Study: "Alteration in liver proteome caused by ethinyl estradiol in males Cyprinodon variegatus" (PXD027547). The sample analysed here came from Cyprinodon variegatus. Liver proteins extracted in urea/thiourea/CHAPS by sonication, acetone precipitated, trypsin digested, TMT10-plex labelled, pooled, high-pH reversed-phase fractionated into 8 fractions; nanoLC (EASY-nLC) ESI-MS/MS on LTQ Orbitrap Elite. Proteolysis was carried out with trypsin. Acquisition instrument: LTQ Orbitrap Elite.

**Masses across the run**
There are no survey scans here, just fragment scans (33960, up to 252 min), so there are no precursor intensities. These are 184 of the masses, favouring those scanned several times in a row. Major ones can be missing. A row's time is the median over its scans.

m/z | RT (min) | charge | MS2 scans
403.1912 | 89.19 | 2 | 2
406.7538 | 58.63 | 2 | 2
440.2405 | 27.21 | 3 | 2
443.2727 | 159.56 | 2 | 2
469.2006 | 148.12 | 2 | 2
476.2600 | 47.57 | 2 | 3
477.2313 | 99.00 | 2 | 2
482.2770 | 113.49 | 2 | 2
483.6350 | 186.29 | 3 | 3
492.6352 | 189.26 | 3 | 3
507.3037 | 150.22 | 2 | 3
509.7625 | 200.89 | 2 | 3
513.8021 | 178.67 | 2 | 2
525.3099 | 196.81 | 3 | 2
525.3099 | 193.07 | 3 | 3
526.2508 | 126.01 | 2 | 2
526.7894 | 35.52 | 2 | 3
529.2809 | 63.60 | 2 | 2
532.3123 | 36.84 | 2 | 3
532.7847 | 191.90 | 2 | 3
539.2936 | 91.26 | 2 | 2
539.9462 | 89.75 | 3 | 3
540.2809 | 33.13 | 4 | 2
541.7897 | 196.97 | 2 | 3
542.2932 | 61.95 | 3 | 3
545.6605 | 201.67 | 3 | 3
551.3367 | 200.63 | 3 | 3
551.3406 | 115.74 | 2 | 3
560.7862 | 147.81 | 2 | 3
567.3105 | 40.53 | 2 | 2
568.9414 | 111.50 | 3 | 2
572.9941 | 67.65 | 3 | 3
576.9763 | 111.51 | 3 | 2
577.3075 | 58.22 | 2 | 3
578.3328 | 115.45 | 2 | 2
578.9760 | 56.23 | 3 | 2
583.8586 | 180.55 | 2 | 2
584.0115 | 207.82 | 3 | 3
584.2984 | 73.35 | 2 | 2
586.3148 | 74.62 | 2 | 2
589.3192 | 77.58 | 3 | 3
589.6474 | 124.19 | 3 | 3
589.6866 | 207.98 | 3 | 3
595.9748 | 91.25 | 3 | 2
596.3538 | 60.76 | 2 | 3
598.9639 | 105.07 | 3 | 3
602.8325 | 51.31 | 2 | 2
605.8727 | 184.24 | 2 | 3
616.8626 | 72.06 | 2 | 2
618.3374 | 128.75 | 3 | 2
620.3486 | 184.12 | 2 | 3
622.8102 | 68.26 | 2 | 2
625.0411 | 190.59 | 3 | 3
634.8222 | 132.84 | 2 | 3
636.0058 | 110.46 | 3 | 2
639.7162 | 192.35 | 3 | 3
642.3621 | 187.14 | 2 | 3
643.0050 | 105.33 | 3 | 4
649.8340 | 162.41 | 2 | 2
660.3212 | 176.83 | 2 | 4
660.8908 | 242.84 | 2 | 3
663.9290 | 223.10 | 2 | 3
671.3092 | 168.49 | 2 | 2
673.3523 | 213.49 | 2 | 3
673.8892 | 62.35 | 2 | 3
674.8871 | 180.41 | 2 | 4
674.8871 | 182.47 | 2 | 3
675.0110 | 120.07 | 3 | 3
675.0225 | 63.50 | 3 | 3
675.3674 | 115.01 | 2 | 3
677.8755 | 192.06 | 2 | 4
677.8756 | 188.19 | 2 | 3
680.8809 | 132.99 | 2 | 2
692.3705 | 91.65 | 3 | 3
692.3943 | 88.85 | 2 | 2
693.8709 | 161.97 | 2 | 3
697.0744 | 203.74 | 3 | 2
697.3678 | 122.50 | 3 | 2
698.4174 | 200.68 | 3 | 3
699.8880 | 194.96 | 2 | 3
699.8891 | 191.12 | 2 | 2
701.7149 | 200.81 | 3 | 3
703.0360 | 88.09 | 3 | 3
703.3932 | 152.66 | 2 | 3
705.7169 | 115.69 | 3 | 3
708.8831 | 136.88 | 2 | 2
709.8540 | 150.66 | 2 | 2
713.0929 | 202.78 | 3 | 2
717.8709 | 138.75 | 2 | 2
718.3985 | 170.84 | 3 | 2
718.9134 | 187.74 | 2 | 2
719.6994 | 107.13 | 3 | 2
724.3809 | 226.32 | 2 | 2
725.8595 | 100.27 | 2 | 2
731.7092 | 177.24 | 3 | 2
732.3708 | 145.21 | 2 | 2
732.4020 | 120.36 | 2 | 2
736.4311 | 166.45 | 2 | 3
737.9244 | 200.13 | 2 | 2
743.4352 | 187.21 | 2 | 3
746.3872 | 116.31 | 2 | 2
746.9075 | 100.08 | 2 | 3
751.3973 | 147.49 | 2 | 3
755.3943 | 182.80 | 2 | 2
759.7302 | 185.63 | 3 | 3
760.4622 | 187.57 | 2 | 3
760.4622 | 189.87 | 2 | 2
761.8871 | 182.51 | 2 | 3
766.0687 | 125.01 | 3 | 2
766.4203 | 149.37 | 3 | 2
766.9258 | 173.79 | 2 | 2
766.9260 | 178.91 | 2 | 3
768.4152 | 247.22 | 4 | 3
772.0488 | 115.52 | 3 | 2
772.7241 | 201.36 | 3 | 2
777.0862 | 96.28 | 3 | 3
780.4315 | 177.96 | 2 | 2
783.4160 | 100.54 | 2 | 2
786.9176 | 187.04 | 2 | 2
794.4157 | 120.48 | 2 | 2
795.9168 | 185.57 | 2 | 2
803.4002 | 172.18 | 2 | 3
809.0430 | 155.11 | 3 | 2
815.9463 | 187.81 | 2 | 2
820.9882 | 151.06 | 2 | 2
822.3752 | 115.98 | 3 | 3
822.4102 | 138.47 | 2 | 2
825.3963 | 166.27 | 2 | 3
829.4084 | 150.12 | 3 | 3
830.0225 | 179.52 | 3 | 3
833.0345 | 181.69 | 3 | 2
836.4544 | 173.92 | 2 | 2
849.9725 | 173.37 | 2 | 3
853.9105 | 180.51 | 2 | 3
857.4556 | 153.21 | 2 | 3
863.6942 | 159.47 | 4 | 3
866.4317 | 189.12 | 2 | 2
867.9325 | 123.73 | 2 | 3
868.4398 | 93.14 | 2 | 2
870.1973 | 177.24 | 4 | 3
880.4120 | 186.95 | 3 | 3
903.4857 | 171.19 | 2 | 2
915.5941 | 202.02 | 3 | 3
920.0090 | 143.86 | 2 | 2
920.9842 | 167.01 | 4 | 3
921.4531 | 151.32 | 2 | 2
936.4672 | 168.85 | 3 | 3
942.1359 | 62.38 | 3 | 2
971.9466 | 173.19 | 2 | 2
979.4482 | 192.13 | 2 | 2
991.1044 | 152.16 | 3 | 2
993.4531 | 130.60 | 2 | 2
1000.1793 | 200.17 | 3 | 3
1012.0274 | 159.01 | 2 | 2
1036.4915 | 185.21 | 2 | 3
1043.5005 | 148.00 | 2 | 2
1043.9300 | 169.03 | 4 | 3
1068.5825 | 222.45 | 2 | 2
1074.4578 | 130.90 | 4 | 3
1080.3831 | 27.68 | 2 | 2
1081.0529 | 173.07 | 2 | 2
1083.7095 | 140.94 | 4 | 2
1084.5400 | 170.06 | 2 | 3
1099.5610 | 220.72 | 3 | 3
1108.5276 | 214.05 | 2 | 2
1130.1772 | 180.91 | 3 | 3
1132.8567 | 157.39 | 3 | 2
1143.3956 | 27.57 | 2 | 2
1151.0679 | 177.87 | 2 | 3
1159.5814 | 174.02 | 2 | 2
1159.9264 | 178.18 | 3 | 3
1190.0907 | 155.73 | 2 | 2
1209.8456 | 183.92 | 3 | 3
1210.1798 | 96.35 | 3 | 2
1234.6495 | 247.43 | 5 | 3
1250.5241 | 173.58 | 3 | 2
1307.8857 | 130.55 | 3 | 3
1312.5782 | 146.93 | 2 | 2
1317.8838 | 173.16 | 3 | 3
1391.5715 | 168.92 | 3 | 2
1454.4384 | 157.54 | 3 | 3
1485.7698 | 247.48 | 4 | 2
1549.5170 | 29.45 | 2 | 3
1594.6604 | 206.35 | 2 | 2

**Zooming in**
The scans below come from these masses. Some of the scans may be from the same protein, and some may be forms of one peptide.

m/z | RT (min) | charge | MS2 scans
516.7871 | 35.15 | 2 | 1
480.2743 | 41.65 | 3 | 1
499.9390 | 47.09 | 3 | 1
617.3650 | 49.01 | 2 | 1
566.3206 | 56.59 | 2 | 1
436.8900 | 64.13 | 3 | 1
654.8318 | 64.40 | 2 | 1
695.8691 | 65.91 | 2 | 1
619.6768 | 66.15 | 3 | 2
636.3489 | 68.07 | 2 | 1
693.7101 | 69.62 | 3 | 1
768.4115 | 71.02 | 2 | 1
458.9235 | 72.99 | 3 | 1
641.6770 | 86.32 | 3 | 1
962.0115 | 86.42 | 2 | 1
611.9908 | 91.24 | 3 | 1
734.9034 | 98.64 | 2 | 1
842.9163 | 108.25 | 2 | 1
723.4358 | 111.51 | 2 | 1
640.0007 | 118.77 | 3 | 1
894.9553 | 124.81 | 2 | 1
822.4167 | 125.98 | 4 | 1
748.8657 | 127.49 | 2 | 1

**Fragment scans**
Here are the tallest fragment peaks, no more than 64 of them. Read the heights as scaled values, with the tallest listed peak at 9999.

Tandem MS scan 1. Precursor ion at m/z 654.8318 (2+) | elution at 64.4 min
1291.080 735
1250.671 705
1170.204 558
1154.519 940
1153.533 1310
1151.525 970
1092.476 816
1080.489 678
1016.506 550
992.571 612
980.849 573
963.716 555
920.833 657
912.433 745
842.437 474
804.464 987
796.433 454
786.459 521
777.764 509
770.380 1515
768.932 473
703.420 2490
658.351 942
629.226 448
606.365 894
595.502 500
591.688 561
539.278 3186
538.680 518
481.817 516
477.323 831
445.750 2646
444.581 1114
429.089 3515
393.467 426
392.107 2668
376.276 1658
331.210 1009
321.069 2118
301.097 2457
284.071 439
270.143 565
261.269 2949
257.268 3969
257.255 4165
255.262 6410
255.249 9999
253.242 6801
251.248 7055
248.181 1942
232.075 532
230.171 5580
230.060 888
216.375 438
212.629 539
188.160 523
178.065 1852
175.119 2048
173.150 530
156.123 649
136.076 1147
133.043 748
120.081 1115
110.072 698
Candidate: [+229.1629]-GHDFYEGVR - 90%
Source protein: 3-hydroxyisobutyryl-CoA hydrolase (A0A3Q2EJ06)
Fragment annotation: tag ion 230.171 | b3 539.278 | y1 175.119 | y6 770.380 | imm Y 136.076 | imm F 120.081 | y3 331.210 | imm H 110.072

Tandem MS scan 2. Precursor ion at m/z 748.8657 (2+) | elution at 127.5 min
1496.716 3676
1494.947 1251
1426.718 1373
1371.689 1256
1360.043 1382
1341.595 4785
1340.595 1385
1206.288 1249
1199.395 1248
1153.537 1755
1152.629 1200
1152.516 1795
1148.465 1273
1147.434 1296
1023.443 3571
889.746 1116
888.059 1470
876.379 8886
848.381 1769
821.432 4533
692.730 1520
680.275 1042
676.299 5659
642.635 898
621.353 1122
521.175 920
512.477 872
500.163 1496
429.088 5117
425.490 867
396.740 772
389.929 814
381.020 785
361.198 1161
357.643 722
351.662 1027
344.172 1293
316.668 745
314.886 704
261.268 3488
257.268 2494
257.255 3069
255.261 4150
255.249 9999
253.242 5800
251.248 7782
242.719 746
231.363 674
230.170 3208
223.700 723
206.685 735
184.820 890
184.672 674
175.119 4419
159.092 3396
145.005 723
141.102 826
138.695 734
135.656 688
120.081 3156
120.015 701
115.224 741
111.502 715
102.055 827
Candidate: [+229.1629]-DSEDAEFLWR - 90%
Source protein: Regulator of microtubule dynamics protein 1 (A0A3Q2DIT2)
Fragment annotation: b6 876.379 | b4 676.299 | y6 821.432 | y1 175.119 | prec 1496.716 | b7 1023.443 | imm W 159.092 | tag ion 230.170 | imm F 120.081 | a6 848.381 | y2-17 344.172 | y2 361.198 | y4 621.353 | imm E 102.055

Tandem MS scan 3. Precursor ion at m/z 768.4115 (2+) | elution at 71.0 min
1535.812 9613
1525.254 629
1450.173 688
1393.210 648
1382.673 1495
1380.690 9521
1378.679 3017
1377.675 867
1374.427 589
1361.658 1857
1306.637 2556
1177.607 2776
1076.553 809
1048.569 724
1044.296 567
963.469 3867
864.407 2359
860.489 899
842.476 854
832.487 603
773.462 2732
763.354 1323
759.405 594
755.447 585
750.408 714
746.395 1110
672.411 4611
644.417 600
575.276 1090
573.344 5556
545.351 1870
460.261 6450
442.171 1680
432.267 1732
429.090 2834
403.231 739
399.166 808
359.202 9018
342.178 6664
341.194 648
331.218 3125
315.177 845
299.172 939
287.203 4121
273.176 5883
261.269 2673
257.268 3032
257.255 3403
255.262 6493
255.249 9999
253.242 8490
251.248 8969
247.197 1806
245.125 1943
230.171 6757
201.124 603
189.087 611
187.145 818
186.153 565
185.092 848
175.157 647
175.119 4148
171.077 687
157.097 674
Candidate: [+229.1629]-ETIVTSTSEPSR - 95%
Source protein: Glucosidase 2 subunit beta (A0A3Q2E7R0)
Fragment annotation: prec 1535.812 | y3 359.202 | tag ion 230.171 | y3-17 342.178 | b2 460.261 | b3 573.344 | b4 672.411 | y1 175.119 | y9 963.469 | a1 331.218 | b9 1177.607 | b5 773.462 | y8 864.407 | y2-17 245.125 | a3 545.351 | a2 432.267 | y7 763.354 | y5 575.276 | b6 860.489 | b6-18 842.476 | y10 1076.553 | b8 1048.569 | y3-18 341.194 | a4 644.417 | prec-18^2 759.405 | b5-18 755.447

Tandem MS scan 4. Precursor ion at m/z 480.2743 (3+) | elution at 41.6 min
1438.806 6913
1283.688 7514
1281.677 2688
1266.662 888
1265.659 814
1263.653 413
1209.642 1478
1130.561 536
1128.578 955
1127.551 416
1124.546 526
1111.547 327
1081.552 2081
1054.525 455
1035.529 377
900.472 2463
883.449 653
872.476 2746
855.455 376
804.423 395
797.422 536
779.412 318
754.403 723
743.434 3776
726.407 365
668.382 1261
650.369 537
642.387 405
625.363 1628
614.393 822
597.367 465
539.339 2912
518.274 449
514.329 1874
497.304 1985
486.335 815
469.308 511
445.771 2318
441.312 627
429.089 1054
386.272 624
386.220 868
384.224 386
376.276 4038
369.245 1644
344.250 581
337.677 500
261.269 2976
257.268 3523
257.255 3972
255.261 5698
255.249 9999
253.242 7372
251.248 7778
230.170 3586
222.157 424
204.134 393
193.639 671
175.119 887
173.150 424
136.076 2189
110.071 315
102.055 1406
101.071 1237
Candidate: [+229.1629]-RQQEEYK[+229.1629] - 99%
Source protein: Ubiquitin-like modifier-activating enzyme 5 (A0A3Q2DNS5)
Fragment annotation: prec 1438.806 | y1 376.276 | tag ion 230.170 | y2 539.339 | a5 872.476 | b5 900.472 | imm Y 136.076 | b2-17 497.304 | b2 514.329 | b3-17 625.363 | imm E 102.055 | y3 668.382 | imm Q 101.071 | b4^2 386.220 | a3 614.393 | a2 486.335 | b4-17 754.403 | b1^2 193.639 | b5-17 883.449 | b1 386.272 | y3-18 650.369 | y4 797.422 | y6-18^2 518.274 | b3 642.387 | y6-18 1035.529 | y4-18 779.412

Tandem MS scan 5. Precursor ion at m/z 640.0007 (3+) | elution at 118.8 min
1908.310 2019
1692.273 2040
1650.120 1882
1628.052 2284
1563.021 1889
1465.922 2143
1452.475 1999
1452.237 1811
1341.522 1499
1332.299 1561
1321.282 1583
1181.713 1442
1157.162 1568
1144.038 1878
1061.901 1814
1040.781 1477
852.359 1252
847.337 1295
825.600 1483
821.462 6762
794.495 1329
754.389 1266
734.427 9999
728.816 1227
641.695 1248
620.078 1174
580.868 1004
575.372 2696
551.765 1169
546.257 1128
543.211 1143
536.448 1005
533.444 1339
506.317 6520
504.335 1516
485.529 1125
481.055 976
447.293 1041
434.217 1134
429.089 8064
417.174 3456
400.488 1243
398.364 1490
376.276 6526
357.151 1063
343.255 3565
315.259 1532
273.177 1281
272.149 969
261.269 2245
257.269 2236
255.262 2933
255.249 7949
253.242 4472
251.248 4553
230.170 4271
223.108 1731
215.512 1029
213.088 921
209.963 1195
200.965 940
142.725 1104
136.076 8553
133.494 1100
Candidate: [+229.1629]-LYIDSYEN[+0.9840]DAQK[+229.1629] - 90%
Source protein: Phosphoglucomutase 1 (A0A3Q2CA10)
Fragment annotation: b4 734.427 | imm Y 136.076 | b5 821.462 | y1 376.276 | b2 506.317 | tag ion 230.170 | b1 343.255 | y3 575.372 | a1 315.259 | y2 504.335

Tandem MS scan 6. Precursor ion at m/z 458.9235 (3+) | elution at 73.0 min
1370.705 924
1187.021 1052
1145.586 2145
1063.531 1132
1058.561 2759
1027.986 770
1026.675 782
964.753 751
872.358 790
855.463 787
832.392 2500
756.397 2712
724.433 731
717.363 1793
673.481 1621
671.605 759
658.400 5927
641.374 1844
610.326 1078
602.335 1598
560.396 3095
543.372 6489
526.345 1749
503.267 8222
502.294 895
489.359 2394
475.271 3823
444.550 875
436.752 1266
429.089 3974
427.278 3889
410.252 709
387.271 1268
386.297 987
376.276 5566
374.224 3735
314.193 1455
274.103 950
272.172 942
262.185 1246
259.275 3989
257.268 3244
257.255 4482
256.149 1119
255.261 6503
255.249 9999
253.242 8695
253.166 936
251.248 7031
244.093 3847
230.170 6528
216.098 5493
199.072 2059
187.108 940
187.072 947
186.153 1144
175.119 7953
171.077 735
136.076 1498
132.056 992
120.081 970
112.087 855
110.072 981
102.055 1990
Candidate: [+229.1629]-SGEVDDVLRR - 99%
Source protein: Cytosolic 10-formyltetrahydrofolate dehydrogenase-like (A0A3Q2CQS0)
Fragment annotation: b3 503.267 | y1 175.119 | tag ion 230.170 | y4 543.372 | y5 658.400 | y3-17 427.278 | a3 475.271 | b2 374.224 | y9 1058.561 | y6-17 756.397 | b6 832.392 | imm E 102.055 | y5-17 641.374 | b5 717.363 | y4-17 526.345 | b4 602.335 | y2-17 314.193 | y7^2 436.752 | imm R-17 112.087 | y7-17 855.463

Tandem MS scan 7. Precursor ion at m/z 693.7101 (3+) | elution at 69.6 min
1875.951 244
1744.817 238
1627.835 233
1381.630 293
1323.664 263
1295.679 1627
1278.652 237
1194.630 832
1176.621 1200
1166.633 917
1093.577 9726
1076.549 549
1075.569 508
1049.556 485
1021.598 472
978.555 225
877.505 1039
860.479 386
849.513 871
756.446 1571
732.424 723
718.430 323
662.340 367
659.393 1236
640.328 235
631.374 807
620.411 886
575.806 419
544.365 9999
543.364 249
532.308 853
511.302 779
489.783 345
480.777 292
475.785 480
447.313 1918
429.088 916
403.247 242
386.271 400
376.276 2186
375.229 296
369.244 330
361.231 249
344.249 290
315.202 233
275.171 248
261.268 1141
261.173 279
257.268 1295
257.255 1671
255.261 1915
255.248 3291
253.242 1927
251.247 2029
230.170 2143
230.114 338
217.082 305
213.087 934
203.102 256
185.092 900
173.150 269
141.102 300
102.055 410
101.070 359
Candidate: [+229.1629]-RYVTQTDTEPDPAK[+229.1629] - 99%
Source protein: NADH dehydrogenase [ubiquinone] 1 beta subcomplex subunit 7 (A0A3Q2DYE1)
Fragment annotation: y3 544.365 | b7 1093.577 | y1 376.276 | tag ion 230.170 | y2 447.313 | a9 1295.679 | y5 756.446 | y4 659.393 | b8-18 1176.621 | b5 877.505 | internal-PD 213.087 | a8 1166.633 | internal-PD-28 185.092 | a3 620.411 | a5 849.513 | b2-17 532.308 | b8 1194.630 | b3-17 631.374 | b4-17 732.424 | b7-17 1076.549 | b7-18 1075.569 | imm E 102.055 | b1 386.271 | b5-17 860.479 | b9^2 662.340 | imm Q 101.070 | b6^2 489.783 | internal-TQ 230.114 | internal-TD 217.082 | b4^2 375.229 | b6-18^2 480.777 | b9 1323.664 | b2^2 275.171 | b6 978.555

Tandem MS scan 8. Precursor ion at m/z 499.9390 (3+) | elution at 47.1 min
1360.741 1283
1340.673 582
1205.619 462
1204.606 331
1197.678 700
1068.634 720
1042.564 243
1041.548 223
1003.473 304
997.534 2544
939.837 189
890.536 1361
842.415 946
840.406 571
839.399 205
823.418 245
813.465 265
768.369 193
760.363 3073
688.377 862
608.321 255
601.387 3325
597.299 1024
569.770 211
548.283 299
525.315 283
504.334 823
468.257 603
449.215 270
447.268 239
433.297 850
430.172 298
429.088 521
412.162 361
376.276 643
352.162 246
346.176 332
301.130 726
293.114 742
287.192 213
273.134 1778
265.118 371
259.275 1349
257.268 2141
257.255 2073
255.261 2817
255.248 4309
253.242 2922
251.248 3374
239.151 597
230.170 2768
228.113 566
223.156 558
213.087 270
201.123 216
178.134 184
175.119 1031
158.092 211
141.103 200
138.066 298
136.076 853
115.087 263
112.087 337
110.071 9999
Candidate: HYEVRPDPAGK[+229.1629] - 99%
Source protein: Cytochrome P450 family 27 subfamily A member 3 (A0A3Q2EI31)
Fragment annotation: imm H 110.071 | y4 601.387 | tag ion 230.170 | a2 273.134 | y10 1360.741 | imm Y 136.076 | y2 433.297 | y3 504.334 | b2 301.130 | y8 1068.634 | y9 1197.678 | y1 376.276 | internal-VRPD 468.257 | b3-18 412.162 | imm R-17 112.087 | internal-YEVR 548.283 | b3 430.172 | b7^2 449.215 | y6 813.465

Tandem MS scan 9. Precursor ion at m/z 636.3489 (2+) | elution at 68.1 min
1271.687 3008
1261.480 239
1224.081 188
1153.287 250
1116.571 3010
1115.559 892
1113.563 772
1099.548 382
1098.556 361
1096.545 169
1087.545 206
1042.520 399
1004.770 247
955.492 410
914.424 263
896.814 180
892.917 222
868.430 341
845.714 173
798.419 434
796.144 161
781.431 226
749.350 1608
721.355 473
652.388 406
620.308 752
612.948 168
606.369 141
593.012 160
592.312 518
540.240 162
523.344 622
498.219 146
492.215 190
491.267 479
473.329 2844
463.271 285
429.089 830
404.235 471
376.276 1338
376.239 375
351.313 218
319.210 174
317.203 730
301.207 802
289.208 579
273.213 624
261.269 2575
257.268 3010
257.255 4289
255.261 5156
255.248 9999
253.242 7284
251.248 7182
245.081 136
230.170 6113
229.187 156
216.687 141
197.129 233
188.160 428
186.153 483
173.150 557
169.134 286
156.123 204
Candidate: [+229.1629]-SSSEEFK[+229.1629] - 90%
Source protein: Far upstream element (FUSE) binding protein 1 (A0A3Q2FW85)
Fragment annotation: tag ion 230.170 | prec 1271.687 | b5 749.350 | y1 376.276 | b4 620.308 | b1 317.203 | y2 523.344 | a1 289.208 | a4 592.312 | b3 491.267 | a5 721.355 | b2 404.235 | y6 955.492 | y3 652.388 | a2 376.239 | a3 463.271 | y4 781.431

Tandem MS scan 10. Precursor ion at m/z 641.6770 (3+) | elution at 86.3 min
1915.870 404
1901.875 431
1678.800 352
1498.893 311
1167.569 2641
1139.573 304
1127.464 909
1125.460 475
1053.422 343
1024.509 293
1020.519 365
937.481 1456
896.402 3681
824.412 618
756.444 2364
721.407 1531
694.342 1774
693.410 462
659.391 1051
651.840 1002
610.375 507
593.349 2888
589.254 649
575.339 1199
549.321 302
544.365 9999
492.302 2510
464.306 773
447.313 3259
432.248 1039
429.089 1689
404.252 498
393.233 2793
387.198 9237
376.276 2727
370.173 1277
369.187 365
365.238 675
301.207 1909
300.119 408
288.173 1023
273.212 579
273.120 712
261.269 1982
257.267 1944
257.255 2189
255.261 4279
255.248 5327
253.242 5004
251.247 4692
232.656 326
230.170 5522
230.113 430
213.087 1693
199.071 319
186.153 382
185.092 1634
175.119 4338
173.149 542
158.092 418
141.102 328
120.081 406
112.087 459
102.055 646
Compared with scan 7, this peptide measures about 156.10 Da lighter. Recurring here: that scan's y1, y2, y3, y4 and y5. Shifted by that mass: scan 7's b5 to 721.407 (b4 here), b7 to 937.481 (b6 here), b9 to 1167.569 (b8 here).
Candidate: [+229.1629]-YVTQTDTEPDPAK[+229.1629] - 99%
Source protein: NADH dehydrogenase [ubiquinone] 1 beta subcomplex subunit 7 (A0A3Q2DYE1)
Fragment annotation: y3 544.365 | tag ion 230.170 | y2 447.313 | b3 593.349 | b1 393.233 | y1 376.276 | b8 1167.569 | b2 492.302 | y5 756.444 | b4 721.407 | b6 937.481 | b3-18 575.339 | y4 659.391 | a2 464.306 | a1 365.238 | imm E 102.055 | a4 693.410 | b7-18 1020.519 | a8 1139.573
Probable second peptide in the scan: [+229.1629]-AMFDSDPDR (2+), giving y1 175.119 | y3 387.198 | b2 432.248 | y5 589.254 | b4 694.342 | b6 896.402

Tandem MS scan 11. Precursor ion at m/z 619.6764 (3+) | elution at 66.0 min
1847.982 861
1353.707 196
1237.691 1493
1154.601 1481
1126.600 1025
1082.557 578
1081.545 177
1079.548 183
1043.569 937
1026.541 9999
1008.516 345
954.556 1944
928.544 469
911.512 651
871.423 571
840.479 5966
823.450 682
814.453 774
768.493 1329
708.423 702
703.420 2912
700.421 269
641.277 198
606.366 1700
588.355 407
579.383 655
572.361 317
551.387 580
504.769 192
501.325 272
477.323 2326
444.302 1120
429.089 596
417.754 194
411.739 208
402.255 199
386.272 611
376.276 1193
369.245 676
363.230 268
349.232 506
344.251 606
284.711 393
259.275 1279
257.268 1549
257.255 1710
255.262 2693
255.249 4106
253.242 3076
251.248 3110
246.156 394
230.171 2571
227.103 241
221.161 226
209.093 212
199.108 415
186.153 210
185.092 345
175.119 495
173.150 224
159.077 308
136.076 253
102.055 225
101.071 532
Candidate: [+229.1629]-RPLEDADQPETK[+229.1629] - 99%
Source protein: Far upstream element (FUSE) binding protein 1 (A0A3Q2FW85)
Fragment annotation: b7 1026.541 | b5 840.479 | y4 703.420 | tag ion 230.171 | y2 477.323 | y3 606.366 | b8 1154.601 | y1 376.276 | a8 1126.600 | y5-17 814.453 | b4-17 708.423 | b5-17 823.450 | b3-17 579.383 | b6 911.512 | b1 386.272 | imm Q 101.071 | internal-PE-28 199.108 | y3-18 588.355 | b4^2 363.230 | internal-PE 227.103 | imm E 102.055 | internal-PE-18 209.093 | b5-18^2 411.739 | internal-PLEDAD 641.277 | b7-18^2 504.769

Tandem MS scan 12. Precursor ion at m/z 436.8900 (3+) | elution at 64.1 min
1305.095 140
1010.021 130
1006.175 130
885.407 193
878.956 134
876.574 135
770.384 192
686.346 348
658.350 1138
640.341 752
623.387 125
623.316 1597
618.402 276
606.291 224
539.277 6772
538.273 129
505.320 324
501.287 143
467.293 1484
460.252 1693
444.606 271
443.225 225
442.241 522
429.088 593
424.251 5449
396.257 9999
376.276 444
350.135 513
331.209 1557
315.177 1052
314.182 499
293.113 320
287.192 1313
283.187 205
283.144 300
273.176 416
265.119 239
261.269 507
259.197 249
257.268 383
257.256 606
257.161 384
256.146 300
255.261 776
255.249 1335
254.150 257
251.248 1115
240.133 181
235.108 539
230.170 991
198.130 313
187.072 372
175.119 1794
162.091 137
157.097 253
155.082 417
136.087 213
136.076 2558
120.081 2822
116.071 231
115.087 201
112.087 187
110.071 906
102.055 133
Same neutral mass as scan 1, at another charge and at about the same time. Recurring here: that scan's b3, y1, y3 and y6.
Candidate: [+229.1629]-GHDFYEGVR - 99%
Source protein: 3-hydroxyisobutyryl-CoA hydrolase (A0A3Q2EJ06)
Fragment annotation: a2 396.257 | b3 539.277 | b2 424.251 | imm F 120.081 | imm Y 136.076 | y1 175.119 | y4 460.252 | y5 623.316 | y3 331.209 | b1 287.192 | a4 658.350 | tag ion 230.170 | imm H 110.071 | y4-18 442.241 | internal-YEG 350.135 | y3-17 314.182 | y2-17 257.161 | internal-EG 187.072 | b4 686.346 | internal-YE 293.113 | internal-GV 157.097 | a1 259.197 | internal-YE-28 265.119 | y4-17 443.225 | y5-17 606.291 | y7 885.407 | y6 770.384 | imm R-17 112.087 | imm E 102.055

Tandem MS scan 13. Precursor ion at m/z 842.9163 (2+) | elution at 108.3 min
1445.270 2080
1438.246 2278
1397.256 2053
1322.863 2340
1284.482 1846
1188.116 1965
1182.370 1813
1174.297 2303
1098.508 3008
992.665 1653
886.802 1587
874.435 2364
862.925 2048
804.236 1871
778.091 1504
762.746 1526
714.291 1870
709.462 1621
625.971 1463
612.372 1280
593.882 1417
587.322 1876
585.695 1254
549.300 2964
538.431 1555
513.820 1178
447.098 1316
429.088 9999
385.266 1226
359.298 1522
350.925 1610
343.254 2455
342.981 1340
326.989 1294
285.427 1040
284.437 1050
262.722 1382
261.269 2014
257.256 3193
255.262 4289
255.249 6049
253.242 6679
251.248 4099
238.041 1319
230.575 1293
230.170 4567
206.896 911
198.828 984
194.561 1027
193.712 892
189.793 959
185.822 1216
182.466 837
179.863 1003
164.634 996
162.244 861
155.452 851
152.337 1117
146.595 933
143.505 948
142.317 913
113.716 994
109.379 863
Candidate: [+229.1629]-LEDGTEFDSSISR - 90%
Source protein: peptidylprolyl isomerase (A0A3Q2CXS1)
Fragment annotation: tag ion 230.170 | y10 1098.508 | y5 549.300 | b1 343.254 | b6 874.435 | b3 587.322

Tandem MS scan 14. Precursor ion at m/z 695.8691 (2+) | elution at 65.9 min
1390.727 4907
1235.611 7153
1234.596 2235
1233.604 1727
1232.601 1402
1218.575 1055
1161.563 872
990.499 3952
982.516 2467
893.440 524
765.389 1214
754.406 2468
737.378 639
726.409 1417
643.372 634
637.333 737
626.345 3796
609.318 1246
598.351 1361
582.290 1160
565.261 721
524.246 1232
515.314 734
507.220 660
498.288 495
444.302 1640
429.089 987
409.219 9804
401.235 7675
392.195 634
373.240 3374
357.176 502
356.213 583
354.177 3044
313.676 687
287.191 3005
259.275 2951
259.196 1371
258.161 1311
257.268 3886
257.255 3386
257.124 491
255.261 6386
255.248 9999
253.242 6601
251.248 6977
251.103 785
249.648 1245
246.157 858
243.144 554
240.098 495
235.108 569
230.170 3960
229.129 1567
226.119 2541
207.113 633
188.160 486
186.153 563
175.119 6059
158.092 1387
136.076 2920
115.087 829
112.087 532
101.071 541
Candidate: [+229.1629]-GNPQQIDYAR - 99%
Source protein: Far upstream element (FUSE) binding protein 1 (A0A3Q2FW85)
Fragment annotation: y3 409.219 | b2 401.235 | y1 175.119 | prec 1390.727 | tag ion 230.170 | y8 990.499 | b4 626.345 | a2 373.240 | internal-PQQ 354.177 | b1 287.191 | imm Y 136.076 | b5 754.406 | b7 982.516 | y2-17 229.129 | a5 726.409 | y1-17 158.092 | a1 259.196 | a4 598.351 | b4-17 609.318 | y4 524.246 | y6 765.389 | internal-PQQID 582.290 | y2 246.157 | y5 637.333 | y4-17 507.220 | b5-17 737.378 | y3-17 392.195 | imm Q 101.071 | imm R-17 112.087 | y7 893.440 | internal-QID 357.176 | b3 498.288

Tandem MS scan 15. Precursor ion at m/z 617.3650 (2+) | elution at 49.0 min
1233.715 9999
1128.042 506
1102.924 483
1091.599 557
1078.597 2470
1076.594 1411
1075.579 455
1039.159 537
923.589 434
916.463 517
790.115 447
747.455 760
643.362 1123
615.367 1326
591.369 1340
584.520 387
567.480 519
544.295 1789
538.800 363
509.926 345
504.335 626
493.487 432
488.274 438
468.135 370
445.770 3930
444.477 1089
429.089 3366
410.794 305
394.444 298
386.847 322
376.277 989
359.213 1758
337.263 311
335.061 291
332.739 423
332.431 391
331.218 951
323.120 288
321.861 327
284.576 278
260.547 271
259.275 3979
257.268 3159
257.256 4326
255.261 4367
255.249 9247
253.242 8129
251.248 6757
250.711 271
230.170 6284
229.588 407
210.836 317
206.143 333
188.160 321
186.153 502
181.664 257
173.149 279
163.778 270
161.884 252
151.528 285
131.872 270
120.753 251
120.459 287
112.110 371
Candidate: [+229.1629]-EQGVSQK[+229.1629] - 90%
Source protein: Solute carrier family 16 member 10 (A0A3Q2DLQ4)
Fragment annotation: prec 1233.715 | tag ion 230.170 | b3 544.295 | b1 359.213 | y3 591.369 | a4 615.367 | b4 643.362 | y1 376.277 | a1 331.218 | y5 747.455 | y2 504.335

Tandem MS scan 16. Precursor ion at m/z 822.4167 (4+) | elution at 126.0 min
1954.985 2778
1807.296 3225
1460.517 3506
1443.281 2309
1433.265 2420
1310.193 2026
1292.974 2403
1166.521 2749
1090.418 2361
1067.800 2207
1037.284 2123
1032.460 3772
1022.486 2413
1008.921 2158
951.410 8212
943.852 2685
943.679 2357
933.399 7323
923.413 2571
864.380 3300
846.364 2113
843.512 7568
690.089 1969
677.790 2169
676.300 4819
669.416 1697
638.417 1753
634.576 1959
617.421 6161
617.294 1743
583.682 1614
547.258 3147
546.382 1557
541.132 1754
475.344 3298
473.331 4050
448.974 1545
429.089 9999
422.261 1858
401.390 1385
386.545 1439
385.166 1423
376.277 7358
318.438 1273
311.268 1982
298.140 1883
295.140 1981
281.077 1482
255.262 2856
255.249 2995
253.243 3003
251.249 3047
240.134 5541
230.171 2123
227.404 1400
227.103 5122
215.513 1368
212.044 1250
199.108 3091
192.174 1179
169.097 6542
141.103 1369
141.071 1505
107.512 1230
Candidate: [+229.1629]-DSDETSSVPAAFETPSQPEPAAPEAAVK[+229.1629] - 90%
Source protein: Coatomer subunit beta' (A0A3Q2EGM5)
Fragment annotation: b7 951.410 | y6 843.512 | y1 376.277 | b7-18 933.399 | y4 617.421 | internal-PAA 240.134 | b4 676.300 | b8-18 1032.460 | b6 864.380 | y2 475.344 | b3 547.258 | a7 923.413 | tag ion 230.171 | b6-18 846.364 | internal-EPA 298.140 | y6^2 422.261 | internal-PAAFET 617.294 | y3 546.382

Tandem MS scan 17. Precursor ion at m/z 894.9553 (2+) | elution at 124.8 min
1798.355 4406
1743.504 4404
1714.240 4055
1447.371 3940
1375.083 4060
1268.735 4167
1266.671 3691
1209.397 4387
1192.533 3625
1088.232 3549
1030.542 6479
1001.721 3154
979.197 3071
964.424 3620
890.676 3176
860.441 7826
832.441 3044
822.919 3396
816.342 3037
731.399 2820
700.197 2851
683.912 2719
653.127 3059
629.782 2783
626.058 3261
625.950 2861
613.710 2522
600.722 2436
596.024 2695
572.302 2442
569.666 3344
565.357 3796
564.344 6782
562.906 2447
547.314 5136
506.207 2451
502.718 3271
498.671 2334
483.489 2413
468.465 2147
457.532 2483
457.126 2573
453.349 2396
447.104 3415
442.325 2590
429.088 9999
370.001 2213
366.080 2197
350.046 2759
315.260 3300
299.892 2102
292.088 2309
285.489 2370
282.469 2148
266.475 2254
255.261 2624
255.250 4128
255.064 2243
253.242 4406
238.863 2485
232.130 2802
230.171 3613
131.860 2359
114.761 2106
Candidate: [+229.1629]-IVC[+57.0215]EELGSPANSAVN - 60%; alternatively none of these - 40%
Source protein: Phosphoglucomutase 1 (A0A3Q2CA10), if the peptide is right
Fragment annotation: b5 860.441 | b7 1030.542 | tag ion 230.171 | a1 315.260 | a5 832.441 | b4 731.399 | y2 232.130 | b2 442.325

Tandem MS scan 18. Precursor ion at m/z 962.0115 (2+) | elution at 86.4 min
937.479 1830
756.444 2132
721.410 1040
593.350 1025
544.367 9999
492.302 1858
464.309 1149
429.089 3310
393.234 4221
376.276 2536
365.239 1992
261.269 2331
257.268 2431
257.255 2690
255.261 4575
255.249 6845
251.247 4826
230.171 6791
Same neutral mass as scan 10, at another charge and at about the same time. The peaks in common include that scan's b1, b2, b3, b4, b6, y1, y3 and y5.
Candidate: [+229.1629]-YVTQTDTEPDPAK[+229.1629] - 99%
Source protein: NADH dehydrogenase [ubiquinone] 1 beta subcomplex subunit 7 (A0A3Q2DYE1)
Fragment annotation: y3 544.367 | tag ion 230.171 | b1 393.234 | y1 376.276 | y5 756.444 | a1 365.239 | b2 492.302 | b6 937.479 | a2 464.309 | b4 721.410 | b3 593.350

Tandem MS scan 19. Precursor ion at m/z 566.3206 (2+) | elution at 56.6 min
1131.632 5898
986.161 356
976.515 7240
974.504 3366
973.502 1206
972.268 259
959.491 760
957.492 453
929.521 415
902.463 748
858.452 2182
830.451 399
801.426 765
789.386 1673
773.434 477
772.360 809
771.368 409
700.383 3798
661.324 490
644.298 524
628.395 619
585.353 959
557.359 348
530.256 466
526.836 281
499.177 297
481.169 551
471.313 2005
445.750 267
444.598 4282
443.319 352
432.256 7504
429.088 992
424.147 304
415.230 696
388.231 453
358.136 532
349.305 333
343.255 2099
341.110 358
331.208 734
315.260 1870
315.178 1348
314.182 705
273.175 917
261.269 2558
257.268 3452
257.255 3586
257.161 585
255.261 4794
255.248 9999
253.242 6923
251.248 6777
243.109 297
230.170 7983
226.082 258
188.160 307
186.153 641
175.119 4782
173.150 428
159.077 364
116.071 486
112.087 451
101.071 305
Candidate: [+229.1629]-IQNDTGVR - 99%
Source protein: Far upstream element (FUSE) binding protein 1 (A0A3Q2FW85)
Fragment annotation: tag ion 230.170 | y4 432.256 | prec 1131.632 | y1 175.119 | b4 700.383 | b6 858.452 | b1 343.255 | b2 471.313 | a1 315.260 | y7 789.386 | b3 585.353 | y7-17 772.360 | b5 801.426 | y3 331.208 | y3-17 314.182 | y4-17 415.230 | y2-17 257.161 | internal-QND 358.136 | y6-17 644.298 | y6 661.324 | a5 773.434 | y5-17 530.256 | imm R-17 112.087 | y7-18 771.368 | a6 830.451 | a2 443.319 | a3 557.359 | imm Q 101.071

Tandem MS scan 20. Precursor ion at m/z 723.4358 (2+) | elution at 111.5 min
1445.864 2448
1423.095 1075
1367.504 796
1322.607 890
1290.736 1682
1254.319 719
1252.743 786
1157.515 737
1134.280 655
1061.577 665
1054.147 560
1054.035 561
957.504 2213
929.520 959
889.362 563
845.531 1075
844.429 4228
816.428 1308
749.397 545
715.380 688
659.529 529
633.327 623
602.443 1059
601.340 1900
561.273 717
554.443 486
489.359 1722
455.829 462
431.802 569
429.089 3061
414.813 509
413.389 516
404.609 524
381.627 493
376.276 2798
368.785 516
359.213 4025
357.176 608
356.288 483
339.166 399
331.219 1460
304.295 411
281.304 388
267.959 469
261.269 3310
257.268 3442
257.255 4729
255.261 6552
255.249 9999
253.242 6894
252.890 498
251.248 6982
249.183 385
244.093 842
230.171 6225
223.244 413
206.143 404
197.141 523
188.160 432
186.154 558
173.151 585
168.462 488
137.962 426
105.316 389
Candidate: [+229.1629]-ELENELIK[+229.1629] - 75%; alternatively none of these - 25%
Source protein: Ubiquitin-like modifier-activating enzyme 5 (A0A3Q2DNS5), if the peptide is right
Fragment annotation: tag ion 230.171 | b5 844.429 | b1 359.213 | y1 376.276 | prec 1445.864 | b6 957.504 | b3 601.340 | y2 489.359 | a1 331.219 | a5 816.428 | y5 845.531 | y3 602.443 | b4 715.380 | internal-LEN 357.176 | internal-LEN-18 339.166

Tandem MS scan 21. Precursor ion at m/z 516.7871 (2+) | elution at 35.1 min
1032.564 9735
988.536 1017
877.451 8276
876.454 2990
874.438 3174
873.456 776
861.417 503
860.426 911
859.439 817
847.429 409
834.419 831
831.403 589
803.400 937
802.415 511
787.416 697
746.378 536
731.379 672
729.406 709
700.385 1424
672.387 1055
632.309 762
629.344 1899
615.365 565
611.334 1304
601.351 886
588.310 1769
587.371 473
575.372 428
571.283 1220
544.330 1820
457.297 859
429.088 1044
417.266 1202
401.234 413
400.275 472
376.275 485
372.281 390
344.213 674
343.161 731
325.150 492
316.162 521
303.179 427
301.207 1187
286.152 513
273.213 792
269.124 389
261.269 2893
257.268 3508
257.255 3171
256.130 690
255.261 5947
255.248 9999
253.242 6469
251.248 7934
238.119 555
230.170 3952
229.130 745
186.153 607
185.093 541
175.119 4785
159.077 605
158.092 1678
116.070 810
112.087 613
Candidate: [+229.1629]-GGTPSASAR - 99%
Source protein: Dihydropyrimidinase like 3 (A0A3Q2FHQ8)
Fragment annotation: prec 1032.564 | y1 175.119 | tag ion 230.170 | b5 629.344 | y6 588.310 | y1-17 158.092 | b6 700.385 | b5-18 611.334 | y6-17 571.283 | a3 417.266 | a6 672.387 | a5 601.351 | y2-17 229.130 | b7 787.416 | b2 344.213 | imm R-17 112.087 | y8 746.378 | y3-17 316.162

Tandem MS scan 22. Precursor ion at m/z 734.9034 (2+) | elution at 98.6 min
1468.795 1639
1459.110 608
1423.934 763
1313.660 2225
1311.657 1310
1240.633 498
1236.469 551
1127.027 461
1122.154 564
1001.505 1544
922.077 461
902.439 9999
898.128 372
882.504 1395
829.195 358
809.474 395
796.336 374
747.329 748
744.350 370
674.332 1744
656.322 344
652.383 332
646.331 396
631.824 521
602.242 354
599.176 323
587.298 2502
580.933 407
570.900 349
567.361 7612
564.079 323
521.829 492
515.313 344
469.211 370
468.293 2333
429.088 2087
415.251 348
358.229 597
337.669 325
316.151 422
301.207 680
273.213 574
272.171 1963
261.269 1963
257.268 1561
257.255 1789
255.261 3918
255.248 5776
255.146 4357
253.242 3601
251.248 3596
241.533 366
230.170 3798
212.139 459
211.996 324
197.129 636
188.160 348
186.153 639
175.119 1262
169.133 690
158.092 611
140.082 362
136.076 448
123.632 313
Candidate: [+229.1629]-AGGGDSLDVPVPR - 99%
Source protein: Far upstream element (FUSE) binding protein 1 (A0A3Q2FW85)
Fragment annotation: b8 902.439 | y5 567.361 | y2-17 255.146 | tag ion 230.170 | b5 587.298 | y4 468.293 | y2 272.171 | b6 674.332 | prec 1468.795 | b9 1001.505 | y8 882.504 | y1 175.119 | internal-VP-28 169.133 | b1 301.207 | internal-VP 197.129 | y1-17 158.092 | b2 358.229 | a1 273.213 | internal-DSL 316.151 | a6 646.331 | b3 415.251 | b6-18 656.322

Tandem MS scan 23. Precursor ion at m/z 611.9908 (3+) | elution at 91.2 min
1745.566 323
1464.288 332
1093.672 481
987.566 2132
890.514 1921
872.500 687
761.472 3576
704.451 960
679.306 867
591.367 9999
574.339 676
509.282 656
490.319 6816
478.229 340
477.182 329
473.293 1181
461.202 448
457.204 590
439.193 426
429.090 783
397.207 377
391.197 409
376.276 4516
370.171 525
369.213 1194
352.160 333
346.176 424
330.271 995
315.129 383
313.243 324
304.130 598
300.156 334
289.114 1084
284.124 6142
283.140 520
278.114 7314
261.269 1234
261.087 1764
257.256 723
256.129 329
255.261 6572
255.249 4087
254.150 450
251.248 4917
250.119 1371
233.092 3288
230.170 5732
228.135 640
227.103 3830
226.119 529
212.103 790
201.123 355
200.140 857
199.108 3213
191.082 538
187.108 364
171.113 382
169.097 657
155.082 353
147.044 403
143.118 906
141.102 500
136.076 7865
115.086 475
Candidate: YNISSGGPAPEGITNK[+229.1629] - 99%
Source protein: Phosphoglucomutase 1 (A0A3Q2CA10)
Fragment annotation: y3 591.367 | imm Y 136.076 | b2 278.114 | y2 490.319 | internal-PEG 284.124 | tag ion 230.170 | y1 376.276 | internal-PE 227.103 | y5 761.472 | internal-PE-28 199.108 | y7 987.566 | y6 890.514 | b2-17 261.087 | a2 250.119 | y2-17 473.293 | internal-SSGG 289.114 | y4 704.451 | internal-GI-28 143.118 | b7 679.306 | internal-NI-28 200.140 | internal-GGP 212.103 | y6-18 872.500 | y3-17 574.339 | internal-PA 169.097 | internal-NI 228.135 | internal-GPA 226.119 | internal-GGPA 283.140 | internal-PA-28 141.102 | b4-17 461.202 | b3 391.197 | internal-GI 171.113 | internal-PEGI 397.207 | internal-IS 201.123 | internal-GP 155.082 | b4 478.229 | internal-EGI 300.156

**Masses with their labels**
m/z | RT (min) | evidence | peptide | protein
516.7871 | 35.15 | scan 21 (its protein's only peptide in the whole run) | [+229.1629]-GGTPSASAR | Dihydropyrimidinase like 3 (A0A3Q2FHQ8) (rests on one peptide)
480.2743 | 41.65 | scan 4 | [+229.1629]-RQQEEYK[+229.1629] | Ubiquitin-like modifier-activating enzyme 5 (A0A3Q2DNS5)
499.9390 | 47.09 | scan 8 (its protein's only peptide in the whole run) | HYEVRPDPAGK[+229.1629] | Cytochrome P450 family 27 subfamily A member 3 (A0A3Q2EI31) (rests on one peptide)
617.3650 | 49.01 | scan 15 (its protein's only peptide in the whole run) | [+229.1629]-EQGVSQK[+229.1629] | Solute carrier family 16 member 10 (A0A3Q2DLQ4) (rests on one peptide)
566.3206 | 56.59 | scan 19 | [+229.1629]-IQNDTGVR | Far upstream element (FUSE) binding protein 1 (A0A3Q2FW85)
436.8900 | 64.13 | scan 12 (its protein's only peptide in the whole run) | [+229.1629]-GHDFYEGVR | 3-hydroxyisobutyryl-CoA hydrolase (A0A3Q2EJ06) (rests on one peptide)
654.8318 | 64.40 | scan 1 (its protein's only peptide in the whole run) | [+229.1629]-GHDFYEGVR | 3-hydroxyisobutyryl-CoA hydrolase (A0A3Q2EJ06) (rests on one peptide)
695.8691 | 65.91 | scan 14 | [+229.1629]-GNPQQIDYAR | Far upstream element (FUSE) binding protein 1 (A0A3Q2FW85)
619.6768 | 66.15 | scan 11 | [+229.1629]-RPLEDADQPETK[+229.1629] | Far upstream element (FUSE) binding protein 1 (A0A3Q2FW85)
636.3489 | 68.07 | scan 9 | [+229.1629]-SSSEEFK[+229.1629] | Far upstream element (FUSE) binding protein 1 (A0A3Q2FW85)
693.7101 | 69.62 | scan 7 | [+229.1629]-RYVTQTDTEPDPAK[+229.1629] | NADH dehydrogenase [ubiquinone] 1 beta subcomplex subunit 7 (A0A3Q2DYE1)
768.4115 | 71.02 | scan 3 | [+229.1629]-ETIVTSTSEPSR | Glucosidase 2 subunit beta (A0A3Q2E7R0)
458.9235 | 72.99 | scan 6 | [+229.1629]-SGEVDDVLRR | Cytosolic 10-formyltetrahydrofolate dehydrogenase-like (A0A3Q2CQS0)
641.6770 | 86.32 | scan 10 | [+229.1629]-YVTQTDTEPDPAK[+229.1629] | NADH dehydrogenase [ubiquinone] 1 beta subcomplex subunit 7 (A0A3Q2DYE1)
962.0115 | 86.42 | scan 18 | [+229.1629]-YVTQTDTEPDPAK[+229.1629] | NADH dehydrogenase [ubiquinone] 1 beta subcomplex subunit 7 (A0A3Q2DYE1)
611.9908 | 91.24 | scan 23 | YNISSGGPAPEGITNK[+229.1629] | Phosphoglucomutase 1 (A0A3Q2CA10)
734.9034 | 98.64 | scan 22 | [+229.1629]-AGGGDSLDVPVPR | Far upstream element (FUSE) binding protein 1 (A0A3Q2FW85)
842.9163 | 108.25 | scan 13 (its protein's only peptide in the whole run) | [+229.1629]-LEDGTEFDSSISR | peptidylprolyl isomerase (A0A3Q2CXS1) (rests on one peptide)
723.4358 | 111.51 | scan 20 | [+229.1629]-ELENELIK[+229.1629] (uncertain) | Ubiquitin-like modifier-activating enzyme 5 (A0A3Q2DNS5), if the peptide is right
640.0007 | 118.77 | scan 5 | [+229.1629]-LYIDSYEN[+0.9840]DAQK[+229.1629] | Phosphoglucomutase 1 (A0A3Q2CA10)
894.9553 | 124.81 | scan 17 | [+229.1629]-IVC[+57.0215]EELGSPANSAVN (uncertain) | Phosphoglucomutase 1 (A0A3Q2CA10), if the peptide is right
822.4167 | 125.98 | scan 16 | [+229.1629]-DSDETSSVPAAFETPSQPEPAAPEAAVK[+229.1629] | Coatomer subunit beta' (A0A3Q2EGM5)
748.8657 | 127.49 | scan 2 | [+229.1629]-DSEDAEFLWR | Regulator of microtubule dynamics protein 1 (A0A3Q2DIT2)

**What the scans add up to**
- Scans 5 and 23: 2 peptides of Phosphoglucomutase 1 (A0A3Q2CA10). These scans cover residues 131-146 and 515-526 of its 561 residues. Scan 17 may belong here too.
- Scans 7, 10 and 18: 2 peptides of NADH dehydrogenase [ubiquinone] 1 beta subcomplex subunit 7 (A0A3Q2DYE1). These scans cover residues 8-21 of its 122 residues.
- Scans 9, 11, 14, 19 and 22: 5 peptides of Far upstream element (FUSE) binding protein 1 (A0A3Q2FW85). These scans cover residues 56-67, 87-93, 258-270, 287-294 and 416-425 of its 656 residues.